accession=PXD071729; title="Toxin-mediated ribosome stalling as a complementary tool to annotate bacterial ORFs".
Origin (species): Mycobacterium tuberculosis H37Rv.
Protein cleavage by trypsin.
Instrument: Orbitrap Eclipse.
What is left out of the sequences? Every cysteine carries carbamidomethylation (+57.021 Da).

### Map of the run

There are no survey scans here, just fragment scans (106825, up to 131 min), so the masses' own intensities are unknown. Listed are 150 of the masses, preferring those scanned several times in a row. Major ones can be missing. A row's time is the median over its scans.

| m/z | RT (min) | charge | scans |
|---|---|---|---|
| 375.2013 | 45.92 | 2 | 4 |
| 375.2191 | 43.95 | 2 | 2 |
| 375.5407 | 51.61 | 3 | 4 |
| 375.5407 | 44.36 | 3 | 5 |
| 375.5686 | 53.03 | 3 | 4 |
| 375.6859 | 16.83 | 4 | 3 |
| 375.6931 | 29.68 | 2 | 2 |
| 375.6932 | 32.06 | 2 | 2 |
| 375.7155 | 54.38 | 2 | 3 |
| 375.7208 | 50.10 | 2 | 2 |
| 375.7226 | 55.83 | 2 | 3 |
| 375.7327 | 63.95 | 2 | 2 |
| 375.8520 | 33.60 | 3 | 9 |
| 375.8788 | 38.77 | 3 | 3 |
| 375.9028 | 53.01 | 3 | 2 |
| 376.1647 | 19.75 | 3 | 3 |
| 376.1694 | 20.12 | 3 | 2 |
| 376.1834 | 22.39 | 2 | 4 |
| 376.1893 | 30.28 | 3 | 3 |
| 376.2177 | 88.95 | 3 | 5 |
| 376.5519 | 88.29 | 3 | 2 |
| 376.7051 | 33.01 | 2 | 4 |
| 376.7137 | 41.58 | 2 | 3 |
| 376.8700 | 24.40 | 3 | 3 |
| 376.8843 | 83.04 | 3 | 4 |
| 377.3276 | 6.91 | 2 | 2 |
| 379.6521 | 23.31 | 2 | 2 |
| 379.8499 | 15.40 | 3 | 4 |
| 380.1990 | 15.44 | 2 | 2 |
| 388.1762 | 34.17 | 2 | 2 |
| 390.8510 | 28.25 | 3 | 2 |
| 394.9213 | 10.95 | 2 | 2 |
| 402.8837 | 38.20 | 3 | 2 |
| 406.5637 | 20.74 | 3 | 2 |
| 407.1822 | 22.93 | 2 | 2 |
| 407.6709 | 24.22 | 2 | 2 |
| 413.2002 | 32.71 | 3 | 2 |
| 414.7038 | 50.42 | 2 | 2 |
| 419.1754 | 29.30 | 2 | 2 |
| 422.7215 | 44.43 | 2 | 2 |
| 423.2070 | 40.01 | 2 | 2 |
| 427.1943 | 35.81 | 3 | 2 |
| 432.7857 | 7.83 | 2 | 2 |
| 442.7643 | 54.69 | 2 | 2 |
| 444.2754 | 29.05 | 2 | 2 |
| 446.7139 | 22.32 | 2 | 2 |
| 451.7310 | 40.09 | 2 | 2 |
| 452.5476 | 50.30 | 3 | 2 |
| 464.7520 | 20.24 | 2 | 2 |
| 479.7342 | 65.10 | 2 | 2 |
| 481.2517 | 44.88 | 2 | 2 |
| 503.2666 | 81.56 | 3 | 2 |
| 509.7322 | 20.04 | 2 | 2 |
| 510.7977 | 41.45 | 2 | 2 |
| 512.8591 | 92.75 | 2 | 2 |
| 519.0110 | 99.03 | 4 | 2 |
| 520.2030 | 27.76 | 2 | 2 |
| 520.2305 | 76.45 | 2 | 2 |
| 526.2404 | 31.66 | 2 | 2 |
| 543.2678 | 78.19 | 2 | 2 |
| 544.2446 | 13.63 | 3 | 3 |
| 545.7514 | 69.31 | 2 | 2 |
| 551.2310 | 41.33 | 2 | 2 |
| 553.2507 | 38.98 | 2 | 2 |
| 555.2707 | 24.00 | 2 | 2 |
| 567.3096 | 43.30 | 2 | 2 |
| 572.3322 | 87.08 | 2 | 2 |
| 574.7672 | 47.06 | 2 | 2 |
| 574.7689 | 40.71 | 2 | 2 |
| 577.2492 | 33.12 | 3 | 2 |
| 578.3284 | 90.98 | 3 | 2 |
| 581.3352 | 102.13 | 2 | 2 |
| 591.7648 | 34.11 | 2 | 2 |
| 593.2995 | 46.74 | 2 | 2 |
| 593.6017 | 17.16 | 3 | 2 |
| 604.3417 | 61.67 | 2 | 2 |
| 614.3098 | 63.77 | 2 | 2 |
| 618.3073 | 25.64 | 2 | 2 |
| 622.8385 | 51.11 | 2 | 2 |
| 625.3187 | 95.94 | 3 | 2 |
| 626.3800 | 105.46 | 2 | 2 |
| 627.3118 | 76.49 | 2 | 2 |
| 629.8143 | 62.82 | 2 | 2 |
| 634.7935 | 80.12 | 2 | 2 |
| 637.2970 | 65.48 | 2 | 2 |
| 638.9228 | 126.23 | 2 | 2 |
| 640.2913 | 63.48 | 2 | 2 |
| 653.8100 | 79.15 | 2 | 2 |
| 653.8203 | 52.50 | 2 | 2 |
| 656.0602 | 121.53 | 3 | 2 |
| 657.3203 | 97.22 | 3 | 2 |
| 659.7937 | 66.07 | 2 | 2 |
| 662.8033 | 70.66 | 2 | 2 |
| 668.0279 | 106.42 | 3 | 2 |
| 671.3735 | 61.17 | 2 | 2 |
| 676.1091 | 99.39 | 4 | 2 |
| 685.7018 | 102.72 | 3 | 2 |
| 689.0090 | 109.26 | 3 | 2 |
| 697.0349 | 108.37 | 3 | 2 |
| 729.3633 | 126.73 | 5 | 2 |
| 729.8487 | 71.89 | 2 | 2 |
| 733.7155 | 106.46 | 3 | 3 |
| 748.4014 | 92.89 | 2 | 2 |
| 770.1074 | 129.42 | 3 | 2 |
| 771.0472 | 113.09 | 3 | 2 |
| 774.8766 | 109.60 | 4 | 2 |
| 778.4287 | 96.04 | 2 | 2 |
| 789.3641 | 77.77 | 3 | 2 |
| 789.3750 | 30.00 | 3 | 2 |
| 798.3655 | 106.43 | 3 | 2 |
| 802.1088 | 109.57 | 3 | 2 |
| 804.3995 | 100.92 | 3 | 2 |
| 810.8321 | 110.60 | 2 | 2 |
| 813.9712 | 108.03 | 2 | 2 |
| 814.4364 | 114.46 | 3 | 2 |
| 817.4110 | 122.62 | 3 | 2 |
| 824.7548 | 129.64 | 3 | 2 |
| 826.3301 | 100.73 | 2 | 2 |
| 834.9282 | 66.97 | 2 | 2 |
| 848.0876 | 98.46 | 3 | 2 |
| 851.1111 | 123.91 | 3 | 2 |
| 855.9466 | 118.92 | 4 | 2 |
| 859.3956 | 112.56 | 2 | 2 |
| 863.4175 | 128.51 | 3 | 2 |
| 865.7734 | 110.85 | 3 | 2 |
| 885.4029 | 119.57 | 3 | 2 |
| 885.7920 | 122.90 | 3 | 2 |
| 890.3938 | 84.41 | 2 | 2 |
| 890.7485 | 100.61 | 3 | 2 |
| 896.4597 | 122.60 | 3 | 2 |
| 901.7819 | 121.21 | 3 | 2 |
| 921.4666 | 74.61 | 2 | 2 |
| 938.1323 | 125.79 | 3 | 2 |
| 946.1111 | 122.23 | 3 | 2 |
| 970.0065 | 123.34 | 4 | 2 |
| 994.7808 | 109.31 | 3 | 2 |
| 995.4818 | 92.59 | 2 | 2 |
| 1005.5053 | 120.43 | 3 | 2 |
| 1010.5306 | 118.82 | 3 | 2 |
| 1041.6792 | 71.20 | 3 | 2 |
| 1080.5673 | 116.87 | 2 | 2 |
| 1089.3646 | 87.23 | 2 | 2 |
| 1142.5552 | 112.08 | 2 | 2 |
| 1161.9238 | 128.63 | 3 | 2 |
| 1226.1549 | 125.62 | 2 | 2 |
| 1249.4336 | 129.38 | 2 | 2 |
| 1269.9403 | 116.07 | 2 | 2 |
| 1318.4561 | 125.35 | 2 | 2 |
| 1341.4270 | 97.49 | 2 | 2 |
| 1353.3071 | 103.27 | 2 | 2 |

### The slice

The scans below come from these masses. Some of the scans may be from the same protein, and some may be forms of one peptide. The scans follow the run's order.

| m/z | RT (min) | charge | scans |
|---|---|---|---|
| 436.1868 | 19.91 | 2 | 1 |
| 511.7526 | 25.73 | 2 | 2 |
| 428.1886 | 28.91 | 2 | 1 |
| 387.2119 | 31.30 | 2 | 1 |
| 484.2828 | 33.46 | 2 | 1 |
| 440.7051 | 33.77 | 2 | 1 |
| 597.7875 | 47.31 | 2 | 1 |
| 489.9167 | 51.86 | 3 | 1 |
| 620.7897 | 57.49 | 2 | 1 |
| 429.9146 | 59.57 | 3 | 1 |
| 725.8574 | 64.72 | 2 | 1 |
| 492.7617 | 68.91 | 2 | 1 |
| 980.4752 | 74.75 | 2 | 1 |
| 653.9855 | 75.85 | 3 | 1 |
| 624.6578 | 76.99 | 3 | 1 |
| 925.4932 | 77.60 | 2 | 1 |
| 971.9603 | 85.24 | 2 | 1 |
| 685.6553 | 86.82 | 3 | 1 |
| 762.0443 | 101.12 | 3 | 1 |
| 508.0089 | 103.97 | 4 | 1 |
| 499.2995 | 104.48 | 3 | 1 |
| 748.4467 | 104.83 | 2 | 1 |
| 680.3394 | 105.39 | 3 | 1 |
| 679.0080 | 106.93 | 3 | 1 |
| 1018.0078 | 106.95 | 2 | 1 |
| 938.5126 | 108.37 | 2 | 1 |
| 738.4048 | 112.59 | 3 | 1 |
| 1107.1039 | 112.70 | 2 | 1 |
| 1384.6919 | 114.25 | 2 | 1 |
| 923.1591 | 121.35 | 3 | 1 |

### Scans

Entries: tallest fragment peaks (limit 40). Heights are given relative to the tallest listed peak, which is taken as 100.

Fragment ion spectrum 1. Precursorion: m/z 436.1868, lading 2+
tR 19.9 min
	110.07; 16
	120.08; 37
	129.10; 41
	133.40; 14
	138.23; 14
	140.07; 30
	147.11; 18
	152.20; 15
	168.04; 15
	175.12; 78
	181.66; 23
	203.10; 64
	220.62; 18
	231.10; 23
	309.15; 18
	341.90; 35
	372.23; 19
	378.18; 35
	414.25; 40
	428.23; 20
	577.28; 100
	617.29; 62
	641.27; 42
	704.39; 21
Fragment ions: y1 +R (175.12), y5 (641.27), b2 +TE (231.10), y5-CH4SO (577.28), a2 (203.10)
Interpretation: TETSM(ox)MR - possible, 50% or TETSMM(ox)R - unlikely, 35%
The site of the modification is ambiguous.

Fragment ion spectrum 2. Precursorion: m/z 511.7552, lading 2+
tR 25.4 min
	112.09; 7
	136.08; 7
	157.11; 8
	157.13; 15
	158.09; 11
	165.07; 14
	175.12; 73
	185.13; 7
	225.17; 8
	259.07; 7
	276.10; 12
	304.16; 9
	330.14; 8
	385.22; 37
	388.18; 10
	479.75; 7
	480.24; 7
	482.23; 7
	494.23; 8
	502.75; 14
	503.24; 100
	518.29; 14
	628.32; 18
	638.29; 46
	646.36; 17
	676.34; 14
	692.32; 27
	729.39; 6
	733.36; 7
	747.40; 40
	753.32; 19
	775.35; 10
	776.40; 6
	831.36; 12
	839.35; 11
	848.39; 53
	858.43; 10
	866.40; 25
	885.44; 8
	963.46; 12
Fragment ions: y1 +R (175.12), y6 (638.29), y7 +D (753.32), y8 +I (866.40), b3 +RID (385.22), b6 +GAY (676.34), b7 +G (733.36), b8 +D (848.39), y1-H2O (157.11), y1-NH3 (158.09), y3-NH3 (330.14), b8-NH3 (831.36), prec-H2O++ (502.75), prec-NH3++ (503.24), immonium R-NH3 (112.09), immonium Y (136.08)
Interpretation: RIDGAYGDR - confident, 99%

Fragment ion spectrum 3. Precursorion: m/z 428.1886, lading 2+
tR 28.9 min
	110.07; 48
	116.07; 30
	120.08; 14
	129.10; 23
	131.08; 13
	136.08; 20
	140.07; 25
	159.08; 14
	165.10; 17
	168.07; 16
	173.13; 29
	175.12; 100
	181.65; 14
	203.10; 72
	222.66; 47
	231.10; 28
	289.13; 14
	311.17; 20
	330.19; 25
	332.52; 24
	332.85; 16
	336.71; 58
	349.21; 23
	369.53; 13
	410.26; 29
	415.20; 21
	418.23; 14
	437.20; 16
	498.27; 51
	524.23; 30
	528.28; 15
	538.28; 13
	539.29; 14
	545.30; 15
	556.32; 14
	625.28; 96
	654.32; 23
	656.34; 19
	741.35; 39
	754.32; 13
Fragment ions: y1 +R (175.12), y3 +MM (437.20), y4 +S (524.23), y5 +T (625.28), y6 +E (754.32), b2 +TE (231.10), y2-NH3 (289.13), a2 (203.10)
Interpretation: TETSMMR - confident, 99%

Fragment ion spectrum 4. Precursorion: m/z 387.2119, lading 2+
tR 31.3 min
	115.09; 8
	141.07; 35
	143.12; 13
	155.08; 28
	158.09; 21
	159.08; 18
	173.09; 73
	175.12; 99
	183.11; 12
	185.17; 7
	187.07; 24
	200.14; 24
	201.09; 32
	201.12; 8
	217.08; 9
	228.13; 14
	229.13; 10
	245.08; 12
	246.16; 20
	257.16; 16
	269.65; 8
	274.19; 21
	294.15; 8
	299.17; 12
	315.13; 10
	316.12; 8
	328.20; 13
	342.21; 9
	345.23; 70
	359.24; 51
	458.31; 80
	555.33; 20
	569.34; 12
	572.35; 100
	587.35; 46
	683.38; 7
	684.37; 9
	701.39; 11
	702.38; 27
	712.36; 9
Fragment ions: y1 +R (175.12), y2 +A (246.16), y3 +L (359.24), y4 +V (458.31), y5 +E (587.35), y6 +D (702.38), b2 +AD (187.07), b3 +E (316.12), y1-NH3 (158.09), y2-NH3 (229.13), y3-NH3 (342.21), y5-H2O (569.34), y6-H2O (684.37), a2 (159.08), DE-CO internal (217.08), DE internal (245.08)
Interpretation: ADEVLAR - confident, 99%

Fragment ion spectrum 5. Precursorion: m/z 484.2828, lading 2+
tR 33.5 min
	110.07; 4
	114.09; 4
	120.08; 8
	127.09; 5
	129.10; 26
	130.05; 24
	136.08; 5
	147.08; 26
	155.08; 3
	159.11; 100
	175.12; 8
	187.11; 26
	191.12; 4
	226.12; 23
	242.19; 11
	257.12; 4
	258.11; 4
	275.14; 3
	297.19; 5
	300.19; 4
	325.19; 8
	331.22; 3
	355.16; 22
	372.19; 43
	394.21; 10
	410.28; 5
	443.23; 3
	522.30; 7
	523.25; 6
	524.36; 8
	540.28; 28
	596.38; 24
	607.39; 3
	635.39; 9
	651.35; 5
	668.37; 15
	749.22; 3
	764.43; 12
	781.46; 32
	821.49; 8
Fragment ions: y1 +Q (147.08), y2 +Q (275.14), y3 +P (372.19), y4 +A (443.23), y5 +P (540.28), y6 +K (668.37), y7 +L (781.46), b2 +SV (187.11), b3 +L (300.19), b6 +KPA (596.38), b8 +PQ (821.49), y1-NH3 (130.05), y2-H2O (257.12), y2-NH3 (258.11), y3-NH3 (355.16), y5-NH3 (523.25), y6-NH3 (651.35), y7-NH3 (764.43), b4-H2O (410.28), a2 (159.11), PQ internal (226.12), LK internal (242.19), KPA internal (297.19), PAPQ internal (394.21)
Interpretation: SVLKPAPQQ - confident, 99%

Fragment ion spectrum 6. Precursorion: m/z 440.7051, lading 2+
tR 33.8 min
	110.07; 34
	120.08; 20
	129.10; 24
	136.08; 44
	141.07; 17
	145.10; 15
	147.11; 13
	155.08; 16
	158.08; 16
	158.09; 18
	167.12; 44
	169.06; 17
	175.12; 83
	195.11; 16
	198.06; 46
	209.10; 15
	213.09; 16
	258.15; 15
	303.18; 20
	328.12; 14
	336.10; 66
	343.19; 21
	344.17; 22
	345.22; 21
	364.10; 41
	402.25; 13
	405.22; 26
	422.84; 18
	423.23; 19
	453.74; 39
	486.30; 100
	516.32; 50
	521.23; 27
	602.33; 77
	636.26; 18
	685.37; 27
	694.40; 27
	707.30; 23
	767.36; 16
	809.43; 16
Fragment ions: y1 +R (175.12), y3 +GL (345.22), y6 +GAE (602.33), b3 +M(ox)MG (336.10), y1-NH3 (158.09)
Interpretation: M(ox)MGAEGLR - possible, 60% or MM(ox)GAEGLR - possible, 40%
The site of the modification is ambiguous.

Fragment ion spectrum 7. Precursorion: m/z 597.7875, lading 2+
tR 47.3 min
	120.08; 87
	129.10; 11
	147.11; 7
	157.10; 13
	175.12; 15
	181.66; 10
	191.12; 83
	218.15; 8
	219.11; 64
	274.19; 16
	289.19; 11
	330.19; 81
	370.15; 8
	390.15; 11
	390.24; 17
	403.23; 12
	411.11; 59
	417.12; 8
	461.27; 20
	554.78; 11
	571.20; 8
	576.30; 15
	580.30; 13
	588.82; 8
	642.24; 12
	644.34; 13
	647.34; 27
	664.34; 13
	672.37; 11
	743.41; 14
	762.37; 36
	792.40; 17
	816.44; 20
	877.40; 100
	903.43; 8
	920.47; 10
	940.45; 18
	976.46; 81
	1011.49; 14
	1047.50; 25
Fragment ions: y1 +K (147.11), y2 +A (218.15), y3 +A (289.19), y4 +T (390.24), y5 +A (461.27), y6 +D (576.30), y7 +A (647.34), y8 +D (762.37), y9 +D (877.40), y10 +V (976.46), y11 +A (1047.50), b2 +FA (219.11), y1-H2O (129.10), a2 (191.12), DDAD internal (417.12), immonium F (120.08)
Interpretation: FAVDDADATAAK - confident, 99%

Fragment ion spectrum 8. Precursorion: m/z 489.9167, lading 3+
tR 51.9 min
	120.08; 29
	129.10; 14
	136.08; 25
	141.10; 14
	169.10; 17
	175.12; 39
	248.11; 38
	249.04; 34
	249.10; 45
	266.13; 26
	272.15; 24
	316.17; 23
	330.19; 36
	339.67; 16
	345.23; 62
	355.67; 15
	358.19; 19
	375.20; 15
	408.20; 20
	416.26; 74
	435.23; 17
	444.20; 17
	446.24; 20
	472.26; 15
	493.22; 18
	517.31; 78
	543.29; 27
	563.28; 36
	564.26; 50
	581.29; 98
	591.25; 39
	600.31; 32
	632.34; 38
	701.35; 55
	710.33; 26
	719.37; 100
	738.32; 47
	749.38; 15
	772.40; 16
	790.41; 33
Fragment ions: y1 +R (175.12), y3 +GL (345.23), y4 +A (416.26), y5 +T (517.31), y6 +D (632.34), y7 +S (719.37), y8 +A (790.41), b2 +QH (266.13), b5 +PFA (581.29), b6++ +P (339.67), b7 +A (749.38), y8-H2O (772.40), y9-H2O++ (435.23), b2-H2O (248.11), b2-NH3 (249.10), b4-NH3 (493.22), b5-H2O (563.28), b5-NH3 (564.26), AP-CO internal (141.10), AP internal (169.10), PFA internal (316.17), immonium F (120.08)
Interpretation: QHPFAPASDTAGLR - confident, 99%

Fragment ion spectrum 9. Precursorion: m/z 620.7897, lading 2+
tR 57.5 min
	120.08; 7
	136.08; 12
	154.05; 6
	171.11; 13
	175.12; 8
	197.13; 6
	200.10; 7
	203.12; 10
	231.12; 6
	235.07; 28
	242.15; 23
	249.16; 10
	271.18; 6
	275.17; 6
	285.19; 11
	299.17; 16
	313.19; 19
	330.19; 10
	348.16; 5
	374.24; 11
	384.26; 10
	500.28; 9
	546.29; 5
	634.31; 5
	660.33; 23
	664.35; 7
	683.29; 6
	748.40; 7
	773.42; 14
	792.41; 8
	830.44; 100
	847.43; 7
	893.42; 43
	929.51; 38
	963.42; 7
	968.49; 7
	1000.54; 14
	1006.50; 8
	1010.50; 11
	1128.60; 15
Fragment ions: y6 (683.29), y8 +PL (893.42), y9 +I (1006.50), b2 +SM(ox) (235.07), b3 +I (348.16), b9 (963.42)
Interpretation: SM(ox)IPLGSCTMK - probable, 90%
Probable co-eluting peptide: IGAAVGINGDVGAK, 2+, precursor 621.35. Ions: b2 (171.11), b3 (242.15), y3 (275.17), b4 (313.19), y4 (374.24), y6 (546.29), y7 (660.33), y8 (773.42), y9 (830.44), y10 (929.51), y11 (1000.54), y13 (1128.60)

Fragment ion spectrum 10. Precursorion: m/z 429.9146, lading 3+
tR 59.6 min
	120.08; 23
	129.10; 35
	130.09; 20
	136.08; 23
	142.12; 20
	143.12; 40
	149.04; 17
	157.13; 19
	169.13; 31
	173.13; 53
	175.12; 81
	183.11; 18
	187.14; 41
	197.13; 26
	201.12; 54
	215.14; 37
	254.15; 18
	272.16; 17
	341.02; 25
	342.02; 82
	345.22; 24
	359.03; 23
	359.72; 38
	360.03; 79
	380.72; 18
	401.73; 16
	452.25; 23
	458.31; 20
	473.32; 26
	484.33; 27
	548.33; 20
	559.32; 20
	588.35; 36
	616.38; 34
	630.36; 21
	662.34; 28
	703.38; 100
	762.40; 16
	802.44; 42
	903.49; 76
Fragment ions: y1 +R (175.12), y4 +VAK (473.32), y5 +D (588.35), y6 +D (703.38), y7 +V (802.44), y7++ (401.73), y8 +T (903.49), y8++ (452.25), b2 +LT (215.14), b3 +G (272.16), b2-H2O (197.13), b3-H2O (254.15), a2 (187.14)
Interpretation: LTGITVDDVAKR - confident, 99%

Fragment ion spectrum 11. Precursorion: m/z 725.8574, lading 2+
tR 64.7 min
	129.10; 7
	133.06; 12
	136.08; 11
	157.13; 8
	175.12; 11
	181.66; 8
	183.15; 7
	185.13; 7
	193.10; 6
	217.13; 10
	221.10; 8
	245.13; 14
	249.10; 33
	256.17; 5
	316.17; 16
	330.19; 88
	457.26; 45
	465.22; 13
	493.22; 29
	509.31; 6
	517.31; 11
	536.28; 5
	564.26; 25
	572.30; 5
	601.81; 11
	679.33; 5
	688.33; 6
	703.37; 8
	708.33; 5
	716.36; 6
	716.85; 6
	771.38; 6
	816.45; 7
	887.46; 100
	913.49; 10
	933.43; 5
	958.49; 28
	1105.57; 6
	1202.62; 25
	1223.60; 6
Relative to scan 8, this peptide measures about 17.03 Da lighter. Shared peaks include that scan's y1 and y5. Moved by the same mass: scan 8's b2 to 249.10, b5 to 564.26.
Fragment ions: y1 +R (175.12), y5 (517.31), y9 (887.46), y10 +A (958.49), y11 +F (1105.57), y12 +P (1202.62), y12++ (601.81), b2 +(pyro)-QH (249.10), b4 +PF (493.22), b5 +A (564.26), a2 (221.10), a4 (465.22), prec-H2O++ (716.85), PF-CO internal (217.13), PF internal (245.13), PFA internal (316.17)
Interpretation: (pyro)-QHPFAPASDTAGLR - probable, 90%

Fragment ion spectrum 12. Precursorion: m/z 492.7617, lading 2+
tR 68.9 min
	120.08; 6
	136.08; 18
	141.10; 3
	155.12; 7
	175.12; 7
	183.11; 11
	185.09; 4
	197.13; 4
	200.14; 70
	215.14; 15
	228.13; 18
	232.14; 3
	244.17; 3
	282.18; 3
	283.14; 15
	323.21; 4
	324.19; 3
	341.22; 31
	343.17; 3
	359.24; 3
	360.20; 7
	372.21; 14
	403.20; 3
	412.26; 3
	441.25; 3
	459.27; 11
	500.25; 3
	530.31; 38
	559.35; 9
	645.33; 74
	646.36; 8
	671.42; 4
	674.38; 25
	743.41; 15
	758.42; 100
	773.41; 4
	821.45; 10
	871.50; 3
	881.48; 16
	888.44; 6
Fragment ions: y1 +R (175.12), y3 +LA (359.24), y5 +TV (559.35), y6 +D (674.38), y7 +F (821.45), a2 (283.14), immonium F (120.08), immonium Y (136.08)
Interpretation: YFDTVLAR - confident, 99%

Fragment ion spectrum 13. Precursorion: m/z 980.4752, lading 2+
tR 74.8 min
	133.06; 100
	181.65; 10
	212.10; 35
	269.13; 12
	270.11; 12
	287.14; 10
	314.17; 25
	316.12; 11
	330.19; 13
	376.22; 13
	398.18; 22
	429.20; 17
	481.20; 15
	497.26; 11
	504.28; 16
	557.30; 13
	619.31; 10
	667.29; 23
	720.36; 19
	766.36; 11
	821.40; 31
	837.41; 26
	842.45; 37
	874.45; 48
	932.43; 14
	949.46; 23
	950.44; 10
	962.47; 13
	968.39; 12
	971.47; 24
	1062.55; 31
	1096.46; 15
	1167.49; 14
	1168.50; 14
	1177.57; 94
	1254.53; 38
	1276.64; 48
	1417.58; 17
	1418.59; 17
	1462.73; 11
Fragment ions: y4 (376.22), y5 +Q (504.28), y6 +D (619.31), y7 +T (720.36), y8 +T (821.40), y9 +Q (949.46), y10 +L (1062.55), y11 +D (1177.57), y12 +V (1276.64), y13 +W (1462.73), y15++ +PN (837.41), b3 +QGT (287.14), y9-NH3 (932.43), b3-H2O (269.13), b3-NH3 (270.11), b5-NH3 (481.20), b6-NH3 (667.29), prec-H2O++ (971.47), PN internal (212.10), PNW internal (398.18)
Interpretation: QGTPNWVDLQTTDQSAAK - confident, 99%

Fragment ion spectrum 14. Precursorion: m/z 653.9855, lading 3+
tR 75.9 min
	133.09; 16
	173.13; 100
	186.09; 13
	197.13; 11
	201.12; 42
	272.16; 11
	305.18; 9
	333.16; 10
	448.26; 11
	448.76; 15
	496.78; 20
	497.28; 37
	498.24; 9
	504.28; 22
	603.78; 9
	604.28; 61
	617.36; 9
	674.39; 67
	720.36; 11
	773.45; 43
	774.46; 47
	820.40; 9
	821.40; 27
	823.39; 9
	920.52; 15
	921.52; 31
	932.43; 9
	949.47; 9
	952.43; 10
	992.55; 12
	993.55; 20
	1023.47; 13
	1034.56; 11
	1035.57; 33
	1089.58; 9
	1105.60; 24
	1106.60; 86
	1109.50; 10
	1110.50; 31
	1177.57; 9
The same neutral mass as scan 13, in a different charge state. Shared peaks include that scan's y5, y7, y8, y9 and y11.
Fragment ions: y5 (504.28), y7 +TD (720.36), y8 +T (821.40), y9 +Q (949.47), y11 +DL (1177.57), b2 +QG (186.09), b5 +TPN (498.24), y2-NH3 (201.12), y3-NH3 (272.16), y9-NH3 (932.43)
Interpretation: QGTPNWVDLQTTDQSAAK - probable, 90%
Probable co-eluting peptide: TVANFVGLAQGTK, 2+, precursor 653.36. Ions: y3 (305.18), y6 (617.36), y7 (674.39), y8 (773.45), y9 (920.52), y10 (1034.56), y11 (1105.60)

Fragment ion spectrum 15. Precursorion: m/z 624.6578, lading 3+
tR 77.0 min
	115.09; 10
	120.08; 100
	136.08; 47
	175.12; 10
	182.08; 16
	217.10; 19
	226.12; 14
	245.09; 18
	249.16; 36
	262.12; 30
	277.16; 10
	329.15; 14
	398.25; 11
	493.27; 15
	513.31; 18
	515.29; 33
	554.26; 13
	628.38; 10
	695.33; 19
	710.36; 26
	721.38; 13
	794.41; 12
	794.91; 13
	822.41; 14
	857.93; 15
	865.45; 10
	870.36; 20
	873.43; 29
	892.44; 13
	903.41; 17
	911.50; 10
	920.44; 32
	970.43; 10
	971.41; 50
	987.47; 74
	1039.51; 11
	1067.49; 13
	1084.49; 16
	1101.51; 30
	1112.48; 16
Fragment ions: y1 +R (175.12), y5 (515.29), y6 +I (628.38), y9 +PAD (911.50), y16++ (794.41), y18++ +AA (865.45), y19-NH3++ (892.44), a2 (115.09), y16++ 13C (794.91)
Interpretation: AAAAGGQVIAEPADIPSVGR, carrying a sodium ion in place of a proton (+21.982 Da) at an undetermined site - possible, 40%

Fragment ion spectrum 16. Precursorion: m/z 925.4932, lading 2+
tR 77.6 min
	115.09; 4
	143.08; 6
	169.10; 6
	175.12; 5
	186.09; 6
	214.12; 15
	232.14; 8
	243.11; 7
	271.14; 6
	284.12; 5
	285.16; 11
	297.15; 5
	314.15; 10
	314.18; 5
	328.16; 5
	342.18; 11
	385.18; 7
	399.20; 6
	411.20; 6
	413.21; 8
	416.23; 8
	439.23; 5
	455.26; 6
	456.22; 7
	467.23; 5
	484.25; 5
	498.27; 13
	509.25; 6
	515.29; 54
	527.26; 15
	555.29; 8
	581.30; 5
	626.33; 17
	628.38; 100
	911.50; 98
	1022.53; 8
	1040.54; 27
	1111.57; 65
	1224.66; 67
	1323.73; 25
Fragment ions: y1 +R (175.12), y2 +G (232.14), y5 +PSV (515.29), y6 +I (628.38), y9 +PAD (911.50), y10 +E (1040.54), y11 +A (1111.57), y12 +I (1224.66), y13 +V (1323.73), b2 +AA (143.08), b3 +A (214.12), b4 +A (285.16), b5 +G (342.18), b6 +G (399.20), b7 +Q (527.26), b8 +V (626.33), y3-NH3 (314.18), y5-NH3 (498.27), y10-H2O (1022.53), b7-H2O (509.25), a2 (115.09), PA internal (169.10), GQ internal (186.09), GGQ internal (243.11), AAAG internal (271.14), PAD internal (284.12), AGGQ internal (314.15)
Interpretation: AAAAGGQVIAEPADIPSVGR - confident, 99%

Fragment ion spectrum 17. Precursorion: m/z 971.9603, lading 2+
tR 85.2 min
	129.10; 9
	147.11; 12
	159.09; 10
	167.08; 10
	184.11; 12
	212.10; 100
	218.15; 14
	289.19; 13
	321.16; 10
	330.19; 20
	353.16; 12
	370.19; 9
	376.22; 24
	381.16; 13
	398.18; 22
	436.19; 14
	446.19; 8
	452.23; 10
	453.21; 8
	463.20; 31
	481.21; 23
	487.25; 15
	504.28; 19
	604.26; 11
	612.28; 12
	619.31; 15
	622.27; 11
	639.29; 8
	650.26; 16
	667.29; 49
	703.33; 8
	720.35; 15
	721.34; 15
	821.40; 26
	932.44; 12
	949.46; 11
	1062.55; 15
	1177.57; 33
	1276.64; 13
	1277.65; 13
Compared with scan 14, the neutral mass is about 17.03 Da lighter. Recurring here: scan 14's y5, y7, y8, y9 and y11. Moved by the same mass: that scan's b5 to 481.21.
Fragment ions: y1 +K (147.11), y2 +A (218.15), y3 +A (289.19), y4 +S (376.22), y5 +Q (504.28), y6 +D (619.31), y7 +T (720.35), y8 +T (821.40), y9 +Q (949.46), y10 +L (1062.55), y11 +D (1177.57), y12 +V (1276.64), b5 (481.21), b6 +W (667.29), y1-H2O (129.10), y5-NH3 (487.25), y7-NH3 (703.33), y9-NH3 (932.44), b5-H2O (463.20), b6-NH3 (650.26), a5 (453.21), PN-CO internal (184.11), PN internal (212.10), PNW internal (398.18), QTTD internal (446.19), PNWVD internal (612.28), immonium W (159.09), y12 13C (1277.65)
Interpretation: (pyro)-QGTPNWVDLQTTDQSAAK - confident, 99%

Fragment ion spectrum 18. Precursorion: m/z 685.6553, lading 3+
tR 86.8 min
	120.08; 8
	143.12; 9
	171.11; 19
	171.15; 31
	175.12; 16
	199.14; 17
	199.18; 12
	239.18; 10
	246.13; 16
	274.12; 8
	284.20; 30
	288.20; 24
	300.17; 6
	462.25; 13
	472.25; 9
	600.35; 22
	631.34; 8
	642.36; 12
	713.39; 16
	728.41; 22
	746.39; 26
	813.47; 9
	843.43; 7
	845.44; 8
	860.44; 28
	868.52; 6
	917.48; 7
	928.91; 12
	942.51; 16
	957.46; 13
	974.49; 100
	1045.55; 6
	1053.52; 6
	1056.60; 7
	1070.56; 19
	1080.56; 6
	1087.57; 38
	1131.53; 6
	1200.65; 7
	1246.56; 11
Fragment ions: y1 +R (175.12), y2 +L (288.20), y5 +LDD (631.34), y7 +VD (845.44), y10 +NGD (1131.53), y11 +D (1246.56), y16++ (928.91), b2 +VV (199.14), a2 (171.15)
Interpretation: VVVVDCHDNGDVDLDDLR - probable, 90%
Probable co-eluting peptide: VALINNGNLGMVR, 2+, precursor 685.88. Ions: b2 (171.11), b3 (284.20), y4 (462.25), y8 (860.44), y9 (974.49), y10 (1087.57), y11 (1200.65)

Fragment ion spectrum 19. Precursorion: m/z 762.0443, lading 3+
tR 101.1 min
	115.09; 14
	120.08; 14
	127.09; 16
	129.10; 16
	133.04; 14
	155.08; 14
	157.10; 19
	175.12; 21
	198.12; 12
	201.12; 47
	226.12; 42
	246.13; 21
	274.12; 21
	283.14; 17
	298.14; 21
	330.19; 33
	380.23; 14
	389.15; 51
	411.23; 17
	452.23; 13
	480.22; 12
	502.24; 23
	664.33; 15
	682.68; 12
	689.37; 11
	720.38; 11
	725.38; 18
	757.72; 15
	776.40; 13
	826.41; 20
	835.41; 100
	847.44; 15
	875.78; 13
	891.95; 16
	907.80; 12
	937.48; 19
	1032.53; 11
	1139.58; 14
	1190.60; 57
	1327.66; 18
Fragment ions: y1 +R (175.12), y7 (689.37), y8 +S (776.40), y9 +A (847.44), y11 +NA (1032.53), y13 +GT (1190.60), y14 +H (1327.66), y14++ (664.33), y18++ (835.41), y19++ +I (891.95), b3 +DIC (389.15), b4 +L (502.24), y18-H2O++ (826.41), a2 (201.12), IC-CO internal (246.13), IC internal (274.12), PSSAH internal (480.22), immonium C(cam) (133.04)
Interpretation: DICLIPSSAHGTNAASAALAGMR - probable, 90%

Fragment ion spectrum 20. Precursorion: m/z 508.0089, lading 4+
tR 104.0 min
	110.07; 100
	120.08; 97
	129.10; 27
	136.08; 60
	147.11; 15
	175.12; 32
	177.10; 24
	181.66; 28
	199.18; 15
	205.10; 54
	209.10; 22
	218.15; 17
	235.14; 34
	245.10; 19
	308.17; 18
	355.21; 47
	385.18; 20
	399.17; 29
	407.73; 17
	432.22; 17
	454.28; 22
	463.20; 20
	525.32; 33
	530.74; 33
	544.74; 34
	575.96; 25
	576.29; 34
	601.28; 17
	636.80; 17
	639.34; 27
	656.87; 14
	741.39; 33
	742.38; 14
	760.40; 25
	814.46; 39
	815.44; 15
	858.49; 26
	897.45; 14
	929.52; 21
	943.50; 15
Fragment ions: y1 +K (147.11), y2 +A (218.15), y3 +H (355.21), y4 +V (454.28), y5 +A (525.32), y8 +GYL (858.49), y9 +A (929.52), y13++ (639.34), y15++ +GF (741.39), y17+++ +PM(ox) (575.96), y17++++ (432.22), b2 +FG (205.10), y1-H2O (129.10), a2 (177.10), HA internal (209.10), PM(ox) internal (245.10), AVH internal (308.17), immonium H (110.07), immonium F (120.08), immonium Y (136.08), y17+++ 13C (576.29)
Interpretation: FGVPM(ox)GFGGPHAGYLAVHAK - confident, 99%

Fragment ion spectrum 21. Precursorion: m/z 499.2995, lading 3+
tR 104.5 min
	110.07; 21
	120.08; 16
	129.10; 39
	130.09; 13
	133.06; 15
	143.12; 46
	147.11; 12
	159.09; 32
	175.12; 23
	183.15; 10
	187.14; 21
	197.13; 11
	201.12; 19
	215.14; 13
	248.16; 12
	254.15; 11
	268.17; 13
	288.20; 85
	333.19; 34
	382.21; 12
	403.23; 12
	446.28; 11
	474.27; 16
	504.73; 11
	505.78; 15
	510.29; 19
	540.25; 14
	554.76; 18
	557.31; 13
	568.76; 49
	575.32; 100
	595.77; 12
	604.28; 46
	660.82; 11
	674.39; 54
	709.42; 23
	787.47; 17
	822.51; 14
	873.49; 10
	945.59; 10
Fragment ions: y1 +R (175.12), y2 +L (288.20), y3 +D (403.23), y4 +A (474.27), y5 +T (575.32), y6 +V (674.39), y7 +I (787.47), b7 (709.42), b8 +I (822.51), y5-H2O (557.31), b4-NH3++ (197.13), PLG internal (268.17), PLGIE internal (510.29)
Interpretation: AKPLGIEIVTADLR - confident, 99%

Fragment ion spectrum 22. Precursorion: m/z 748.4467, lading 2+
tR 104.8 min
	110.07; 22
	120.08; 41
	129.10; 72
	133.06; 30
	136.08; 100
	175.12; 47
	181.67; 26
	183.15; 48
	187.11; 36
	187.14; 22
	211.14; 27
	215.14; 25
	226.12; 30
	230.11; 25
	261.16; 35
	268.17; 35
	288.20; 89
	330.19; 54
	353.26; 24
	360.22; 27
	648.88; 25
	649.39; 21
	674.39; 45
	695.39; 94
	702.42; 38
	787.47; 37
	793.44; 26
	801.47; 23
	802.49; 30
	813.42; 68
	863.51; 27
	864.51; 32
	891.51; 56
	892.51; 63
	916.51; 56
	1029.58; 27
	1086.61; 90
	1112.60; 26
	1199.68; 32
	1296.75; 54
The same neutral mass as scan 21, in a different charge state and at about the same time. The peaks in common include that scan's y1, y2, y6 and y7.
Fragment ions: y1 +R (175.12), y2 +L (288.20), y6 (674.39), y7 +I (787.47), y8 +E (916.51), y10 +GI (1086.61), y12 +PL (1296.75), y12++ (648.88), PLG internal (268.17)
Interpretation: AKPLGIEIVTADLR - confident, 99%
Probable co-eluting peptide: RPLVNDPVYGSQLVTQLVNK, 3+, precursor 747.42. Ions: y2 (261.16), y3 (360.22), b6 (695.39), y6 (702.42), b8 (891.51)

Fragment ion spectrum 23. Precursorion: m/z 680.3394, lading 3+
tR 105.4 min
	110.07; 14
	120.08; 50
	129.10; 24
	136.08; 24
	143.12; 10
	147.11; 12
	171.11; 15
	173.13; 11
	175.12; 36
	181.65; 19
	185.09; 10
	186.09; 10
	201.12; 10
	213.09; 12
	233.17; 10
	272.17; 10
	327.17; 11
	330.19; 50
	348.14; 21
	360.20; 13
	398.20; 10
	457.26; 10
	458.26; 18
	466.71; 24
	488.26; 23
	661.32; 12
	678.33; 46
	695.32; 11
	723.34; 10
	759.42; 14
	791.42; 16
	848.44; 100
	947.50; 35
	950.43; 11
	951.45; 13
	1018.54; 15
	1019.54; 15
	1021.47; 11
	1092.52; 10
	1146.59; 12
Fragment ions: y1 +R (175.12), y3 +AN (360.20), y4 +Q (488.26), y5 +W(kyn) (678.33), y6 +L (791.42), y7 +G (848.44), y8 +V (947.50), y9 +A (1018.54), y11 +GA (1146.59), b6 (695.32), b9 +PTG (950.43), b10 +A (1021.47), b11 +A (1092.52), b3-H2O (348.14), AV-CO internal (143.12), AV internal (171.11), DP-CO internal (185.09), AN internal (186.09), DP internal (213.09), PTGA internal (327.17), PTGAA internal (398.20), immonium F (120.08), y9 13C (1019.54)
Interpretation: MSFITDPTGAAVGLW(kyn)QANR - probable, 90%

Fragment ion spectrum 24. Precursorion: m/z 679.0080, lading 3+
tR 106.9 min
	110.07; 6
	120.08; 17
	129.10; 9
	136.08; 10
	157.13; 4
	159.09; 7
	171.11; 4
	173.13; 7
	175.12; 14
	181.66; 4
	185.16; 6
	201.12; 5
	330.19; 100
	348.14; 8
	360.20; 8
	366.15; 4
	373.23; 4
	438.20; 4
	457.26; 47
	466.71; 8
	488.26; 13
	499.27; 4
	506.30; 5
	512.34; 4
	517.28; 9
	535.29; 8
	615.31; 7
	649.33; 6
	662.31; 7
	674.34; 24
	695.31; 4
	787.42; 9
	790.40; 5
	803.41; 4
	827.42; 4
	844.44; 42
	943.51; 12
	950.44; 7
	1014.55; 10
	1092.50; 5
Relative to scan 23, this peptide measures about 3.99 Da lighter. Recurring here: that scan's b6, b9, b11, y1, y3 and y4. Shifted by that mass: that scan's y5 to 674.34, y6 to 787.42, y7 to 844.44, y8 to 943.51, y9 to 1014.55.
Fragment ions: y1 +R (175.12), y3 +AN (360.20), y4 +Q (488.26), y5 +W (674.34), y6 +L (787.42), y7 +G (844.44), y8 +V (943.51), y9 +A (1014.55), b3 +MSF (366.15), b6 +ITD (695.31), b9 +PTG (950.44), b11 +AA (1092.50), y7-NH3 (827.42), y9-NH3++ (499.27), b3-H2O (348.14), AV internal (171.11), immonium F (120.08), immonium W (159.09)
Interpretation: MSFITDPTGAAVGLWQANR - confident, 99%

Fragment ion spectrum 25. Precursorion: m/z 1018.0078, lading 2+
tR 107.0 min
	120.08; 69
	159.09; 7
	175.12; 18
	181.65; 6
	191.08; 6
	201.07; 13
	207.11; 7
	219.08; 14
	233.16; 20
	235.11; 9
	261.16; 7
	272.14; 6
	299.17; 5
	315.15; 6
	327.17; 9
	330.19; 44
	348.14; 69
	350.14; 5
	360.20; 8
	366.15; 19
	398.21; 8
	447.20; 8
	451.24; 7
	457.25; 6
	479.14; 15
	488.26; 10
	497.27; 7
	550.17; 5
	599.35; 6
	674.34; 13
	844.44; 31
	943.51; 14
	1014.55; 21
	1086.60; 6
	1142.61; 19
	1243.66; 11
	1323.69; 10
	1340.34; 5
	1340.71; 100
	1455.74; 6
The same neutral mass as scan 24, at another charge and at about the same time. The peaks in common include scan 24's b3, y1, y3, y4, y5, y7, y8 and y9.
Fragment ions: y1 +R (175.12), y3 +AN (360.20), y4 +Q (488.26), y5 +W (674.34), y7 +GL (844.44), y8 +V (943.51), y9 +A (1014.55), y11 +GA (1142.61), y12 +T (1243.66), y13 +P (1340.71), y14 +D (1455.74), b2 +MS (219.08), b3 +F (366.15), y2-NH3 (272.14), y13-NH3 (1323.69), b2-H2O (201.07), b3-H2O (348.14), a2 (191.08), SF-CO internal (207.11), FI-CO internal (233.16), SF internal (235.11), FI internal (261.16), GAAV internal (299.17), WQ internal (315.15), PTGA internal (327.17), PTGAA internal (398.21), PTGAAV internal (497.27), immonium F (120.08), immonium W (159.09)
Interpretation: MSFITDPTGAAVGLWQANR - confident, 99%

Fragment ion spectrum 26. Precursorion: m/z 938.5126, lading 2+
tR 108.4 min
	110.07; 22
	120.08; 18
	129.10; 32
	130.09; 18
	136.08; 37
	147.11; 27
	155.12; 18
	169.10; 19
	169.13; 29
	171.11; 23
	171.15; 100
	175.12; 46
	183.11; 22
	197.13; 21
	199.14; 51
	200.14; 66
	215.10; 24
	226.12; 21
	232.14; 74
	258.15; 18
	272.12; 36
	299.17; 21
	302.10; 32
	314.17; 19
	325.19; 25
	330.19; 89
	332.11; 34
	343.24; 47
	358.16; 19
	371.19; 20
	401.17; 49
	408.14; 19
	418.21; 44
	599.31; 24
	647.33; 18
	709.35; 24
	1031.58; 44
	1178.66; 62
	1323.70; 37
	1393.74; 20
Fragment ions: y1 +R (175.12), y10 (1031.58), y11 +F (1178.66), b2 +VV (199.14), b6 (599.31), a2 (171.15), DAD internal (302.10), VVD internal (314.17), VDAD internal (401.17), immonium F (120.08)
Interpretation: VVVDADVFTQTAAVLATR - probable, 90%

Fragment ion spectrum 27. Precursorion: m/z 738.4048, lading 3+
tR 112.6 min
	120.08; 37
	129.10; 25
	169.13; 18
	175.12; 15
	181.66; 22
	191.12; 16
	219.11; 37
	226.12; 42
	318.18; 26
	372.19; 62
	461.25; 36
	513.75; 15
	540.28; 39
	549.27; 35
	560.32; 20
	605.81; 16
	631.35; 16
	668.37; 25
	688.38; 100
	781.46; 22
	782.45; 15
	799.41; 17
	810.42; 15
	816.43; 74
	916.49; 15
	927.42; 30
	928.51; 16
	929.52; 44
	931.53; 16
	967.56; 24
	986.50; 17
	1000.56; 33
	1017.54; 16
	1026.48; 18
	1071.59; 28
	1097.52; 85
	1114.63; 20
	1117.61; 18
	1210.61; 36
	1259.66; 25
Relative to scan 5, this peptide measures about 1245.64 Da heavier. Recurring here: that scan's y3, y5, y6 and y7.
Fragment ions: y3 +PQQ (372.19), y5 +PA (540.28), y6 +K (668.37), y7 +L (781.46), y9 +SV (967.56), y10 +F (1114.63), b2 +FA (219.11), b3 +V (318.18), b10 (986.50), a2 (191.12), immonium F (120.08)
Interpretation: FAVLSDPQGAIFSVLKPAPQQ - probable, 90%
Probable co-eluting peptide: TADVRPGDDVAIVGLGGVGMAALQGAVSAGAR, 4+, precursor 738.64. Ions: y1 (175.12), y5 (461.25), y6 (560.32), y7 (631.35), y8 (688.38), y9 (816.43), b9 (927.42), y10 (929.52), y11 (1000.56), b10 (1026.48), y12 (1071.59), b11 (1097.52), b12 (1210.61), y14 (1259.66)

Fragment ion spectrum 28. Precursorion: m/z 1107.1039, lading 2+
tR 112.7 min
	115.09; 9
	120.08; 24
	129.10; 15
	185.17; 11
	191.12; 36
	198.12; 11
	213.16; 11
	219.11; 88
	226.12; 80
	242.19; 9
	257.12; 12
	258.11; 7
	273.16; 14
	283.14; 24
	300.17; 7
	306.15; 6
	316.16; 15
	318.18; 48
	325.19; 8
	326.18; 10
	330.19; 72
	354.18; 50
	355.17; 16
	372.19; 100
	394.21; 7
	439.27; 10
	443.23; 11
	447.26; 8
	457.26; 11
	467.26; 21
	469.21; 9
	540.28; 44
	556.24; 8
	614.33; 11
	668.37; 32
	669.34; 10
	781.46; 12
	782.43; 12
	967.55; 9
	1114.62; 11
The same neutral mass as scan 27, in a different charge state and at about the same time. The peaks in common include scan 27's b2, b3, y3, y5, y6, y7, y9 and y10.
Fragment ions: y3 +PQQ (372.19), y4 +A (443.23), y5 +P (540.28), y6 +K (668.37), y7 +L (781.46), y9 +SV (967.55), y10 +F (1114.62), b2 +FA (219.11), b3 +V (318.18), y2-H2O (257.12), y2-NH3 (258.11), y3-H2O (354.18), y3-NH3 (355.17), y15-NH3++ (782.43), b3-H2O (300.17), a2 (191.12), VL-CO internal (185.17), PQ-CO internal (198.12), VL internal (213.16), PQ internal (226.12), LK internal (242.19), PQG internal (283.14), PAPQ internal (394.21), IFSV internal (447.26), PQGAI internal (467.26), PQGAIF internal (614.33), immonium F (120.08)
Interpretation: FAVLSDPQGAIFSVLKPAPQQ - probable, 90%

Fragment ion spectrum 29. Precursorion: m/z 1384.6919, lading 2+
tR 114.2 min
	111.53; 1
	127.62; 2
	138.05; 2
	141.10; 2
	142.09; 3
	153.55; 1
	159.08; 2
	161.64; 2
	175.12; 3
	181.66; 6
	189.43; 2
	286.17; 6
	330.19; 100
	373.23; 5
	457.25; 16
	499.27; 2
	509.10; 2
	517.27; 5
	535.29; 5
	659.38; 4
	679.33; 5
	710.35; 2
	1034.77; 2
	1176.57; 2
Fragment ions: nothing assigned
Interpretation: unidentified

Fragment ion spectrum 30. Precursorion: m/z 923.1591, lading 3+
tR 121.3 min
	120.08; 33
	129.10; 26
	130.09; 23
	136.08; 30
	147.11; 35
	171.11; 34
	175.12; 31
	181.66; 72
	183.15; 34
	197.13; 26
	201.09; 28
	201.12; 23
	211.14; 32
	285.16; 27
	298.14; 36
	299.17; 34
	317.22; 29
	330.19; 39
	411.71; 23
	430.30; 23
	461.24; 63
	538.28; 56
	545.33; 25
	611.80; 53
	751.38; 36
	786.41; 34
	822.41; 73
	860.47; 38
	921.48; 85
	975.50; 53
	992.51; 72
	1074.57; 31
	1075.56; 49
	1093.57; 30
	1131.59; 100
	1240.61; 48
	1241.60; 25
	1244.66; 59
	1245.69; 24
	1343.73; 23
Fragment ions: y1 +K (147.11), y3 +AV (317.22), y4 +L (430.30), y5 +D (545.33), y8 +SLD (860.47), y9 +D (975.50), y10 +V (1074.57), y11 +G (1131.59), y12 +I (1244.66), y13 +V (1343.73), b7 (751.38), b8 +A (822.41), b8++ (411.71), b9 +V (921.48), b9++ (461.24), b10 +A (992.51), b11 +T (1093.57), b12 +M(ox) (1240.61), y1-H2O (129.10), y1-NH3 (130.09), b11-H2O (1075.56), b11-H2O++ (538.28), b12-H2O++ (611.80), IG internal (171.11), SL internal (201.12), QAV internal (299.17)
Interpretation: HIGLDSQAVATM(ox)LAVIGVDSLDDLAVK - confident, 99%

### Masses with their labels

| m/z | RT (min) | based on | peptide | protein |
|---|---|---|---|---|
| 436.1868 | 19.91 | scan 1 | TETSM(ox)MR (site uncertain) | gcvP |
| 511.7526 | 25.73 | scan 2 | RIDGAYGDR | gcvP |
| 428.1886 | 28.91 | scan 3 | TETSMMR | gcvP |
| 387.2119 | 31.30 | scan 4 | ADEVLAR | gcvP |
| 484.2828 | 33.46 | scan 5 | SVLKPAPQQ | cfp32 |
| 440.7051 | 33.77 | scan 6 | M(ox)MGAEGLR (site uncertain) | gcvP |
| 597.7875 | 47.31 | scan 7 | FAVDDADATAAK | cfp32 |
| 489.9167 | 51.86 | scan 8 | QHPFAPASDTAGLR | gcvP |
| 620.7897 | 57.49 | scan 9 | SM(ox)IPLGSCTMK | gcvP |
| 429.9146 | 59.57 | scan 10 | LTGITVDDVAKR | gcvP |
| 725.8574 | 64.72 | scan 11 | (pyro)-QHPFAPASDTAGLR | gcvP |
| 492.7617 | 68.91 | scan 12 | YFDTVLAR | gcvP |
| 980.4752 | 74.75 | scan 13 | QGTPNWVDLQTTDQSAAK | cfp32 |
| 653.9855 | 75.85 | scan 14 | QGTPNWVDLQTTDQSAAK | cfp32 |
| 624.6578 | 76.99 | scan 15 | AAAAGGQVIAEPADIPSVGR and a sodium ion in place of a proton (+21.982 Da), position not fixed by the fragments (only a guess) | cfp32, if the peptide is right |
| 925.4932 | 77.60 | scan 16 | AAAAGGQVIAEPADIPSVGR | cfp32 |
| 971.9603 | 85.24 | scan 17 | (pyro)-QGTPNWVDLQTTDQSAAK | cfp32 |
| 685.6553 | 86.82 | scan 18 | VVVVDCHDNGDVDLDDLR | gcvP |
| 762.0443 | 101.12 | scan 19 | DICLIPSSAHGTNAASAALAGMR | gcvP |
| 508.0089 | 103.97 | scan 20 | FGVPM(ox)GFGGPHAGYLAVHAK | gcvP |
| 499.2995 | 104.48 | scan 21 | AKPLGIEIVTADLR | gcvP |
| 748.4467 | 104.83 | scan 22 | AKPLGIEIVTADLR | gcvP |
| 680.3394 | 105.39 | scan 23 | MSFITDPTGAAVGLW(kyn)QANR | cfp32 |
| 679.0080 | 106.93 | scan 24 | MSFITDPTGAAVGLWQANR | cfp32 |
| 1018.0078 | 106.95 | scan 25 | MSFITDPTGAAVGLWQANR | cfp32 |
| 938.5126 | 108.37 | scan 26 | VVVDADVFTQTAAVLATR | gcvP |
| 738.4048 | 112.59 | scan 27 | FAVLSDPQGAIFSVLKPAPQQ | cfp32 |
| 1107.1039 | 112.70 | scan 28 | FAVLSDPQGAIFSVLKPAPQQ | cfp32 |
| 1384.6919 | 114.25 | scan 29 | unassigned | - |
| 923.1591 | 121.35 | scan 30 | HIGLDSQAVATM(ox)LAVIGVDSLDDLAVK | gcvP |

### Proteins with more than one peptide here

- Scans 1, 2, 3, 4, 6, 8, 9, 10, 11, 12, 18, 19, 20, 21, 22, 26 and 30: 14 peptides of Probable glycine dehydrogenase (decarboxylating) (gcvP, P9WN53). These scans cover residues 11-37, 173-204, 273-292, 384-391, 396-402, 468-474, 489-499, 517-530, 580-620, 753-760, 806-817 and 920-928 of its 941 residues.
- Scans 5, 7, 13, 14, 16, 17, 23, 24, 25, 27 and 28: 6 peptides of Putative glyoxylase CFP32 (cfp32, P9WIR3). These scans cover residues 9-26, 113-131 and 209-261 of its 261 residues. Scan 15 may belong here too.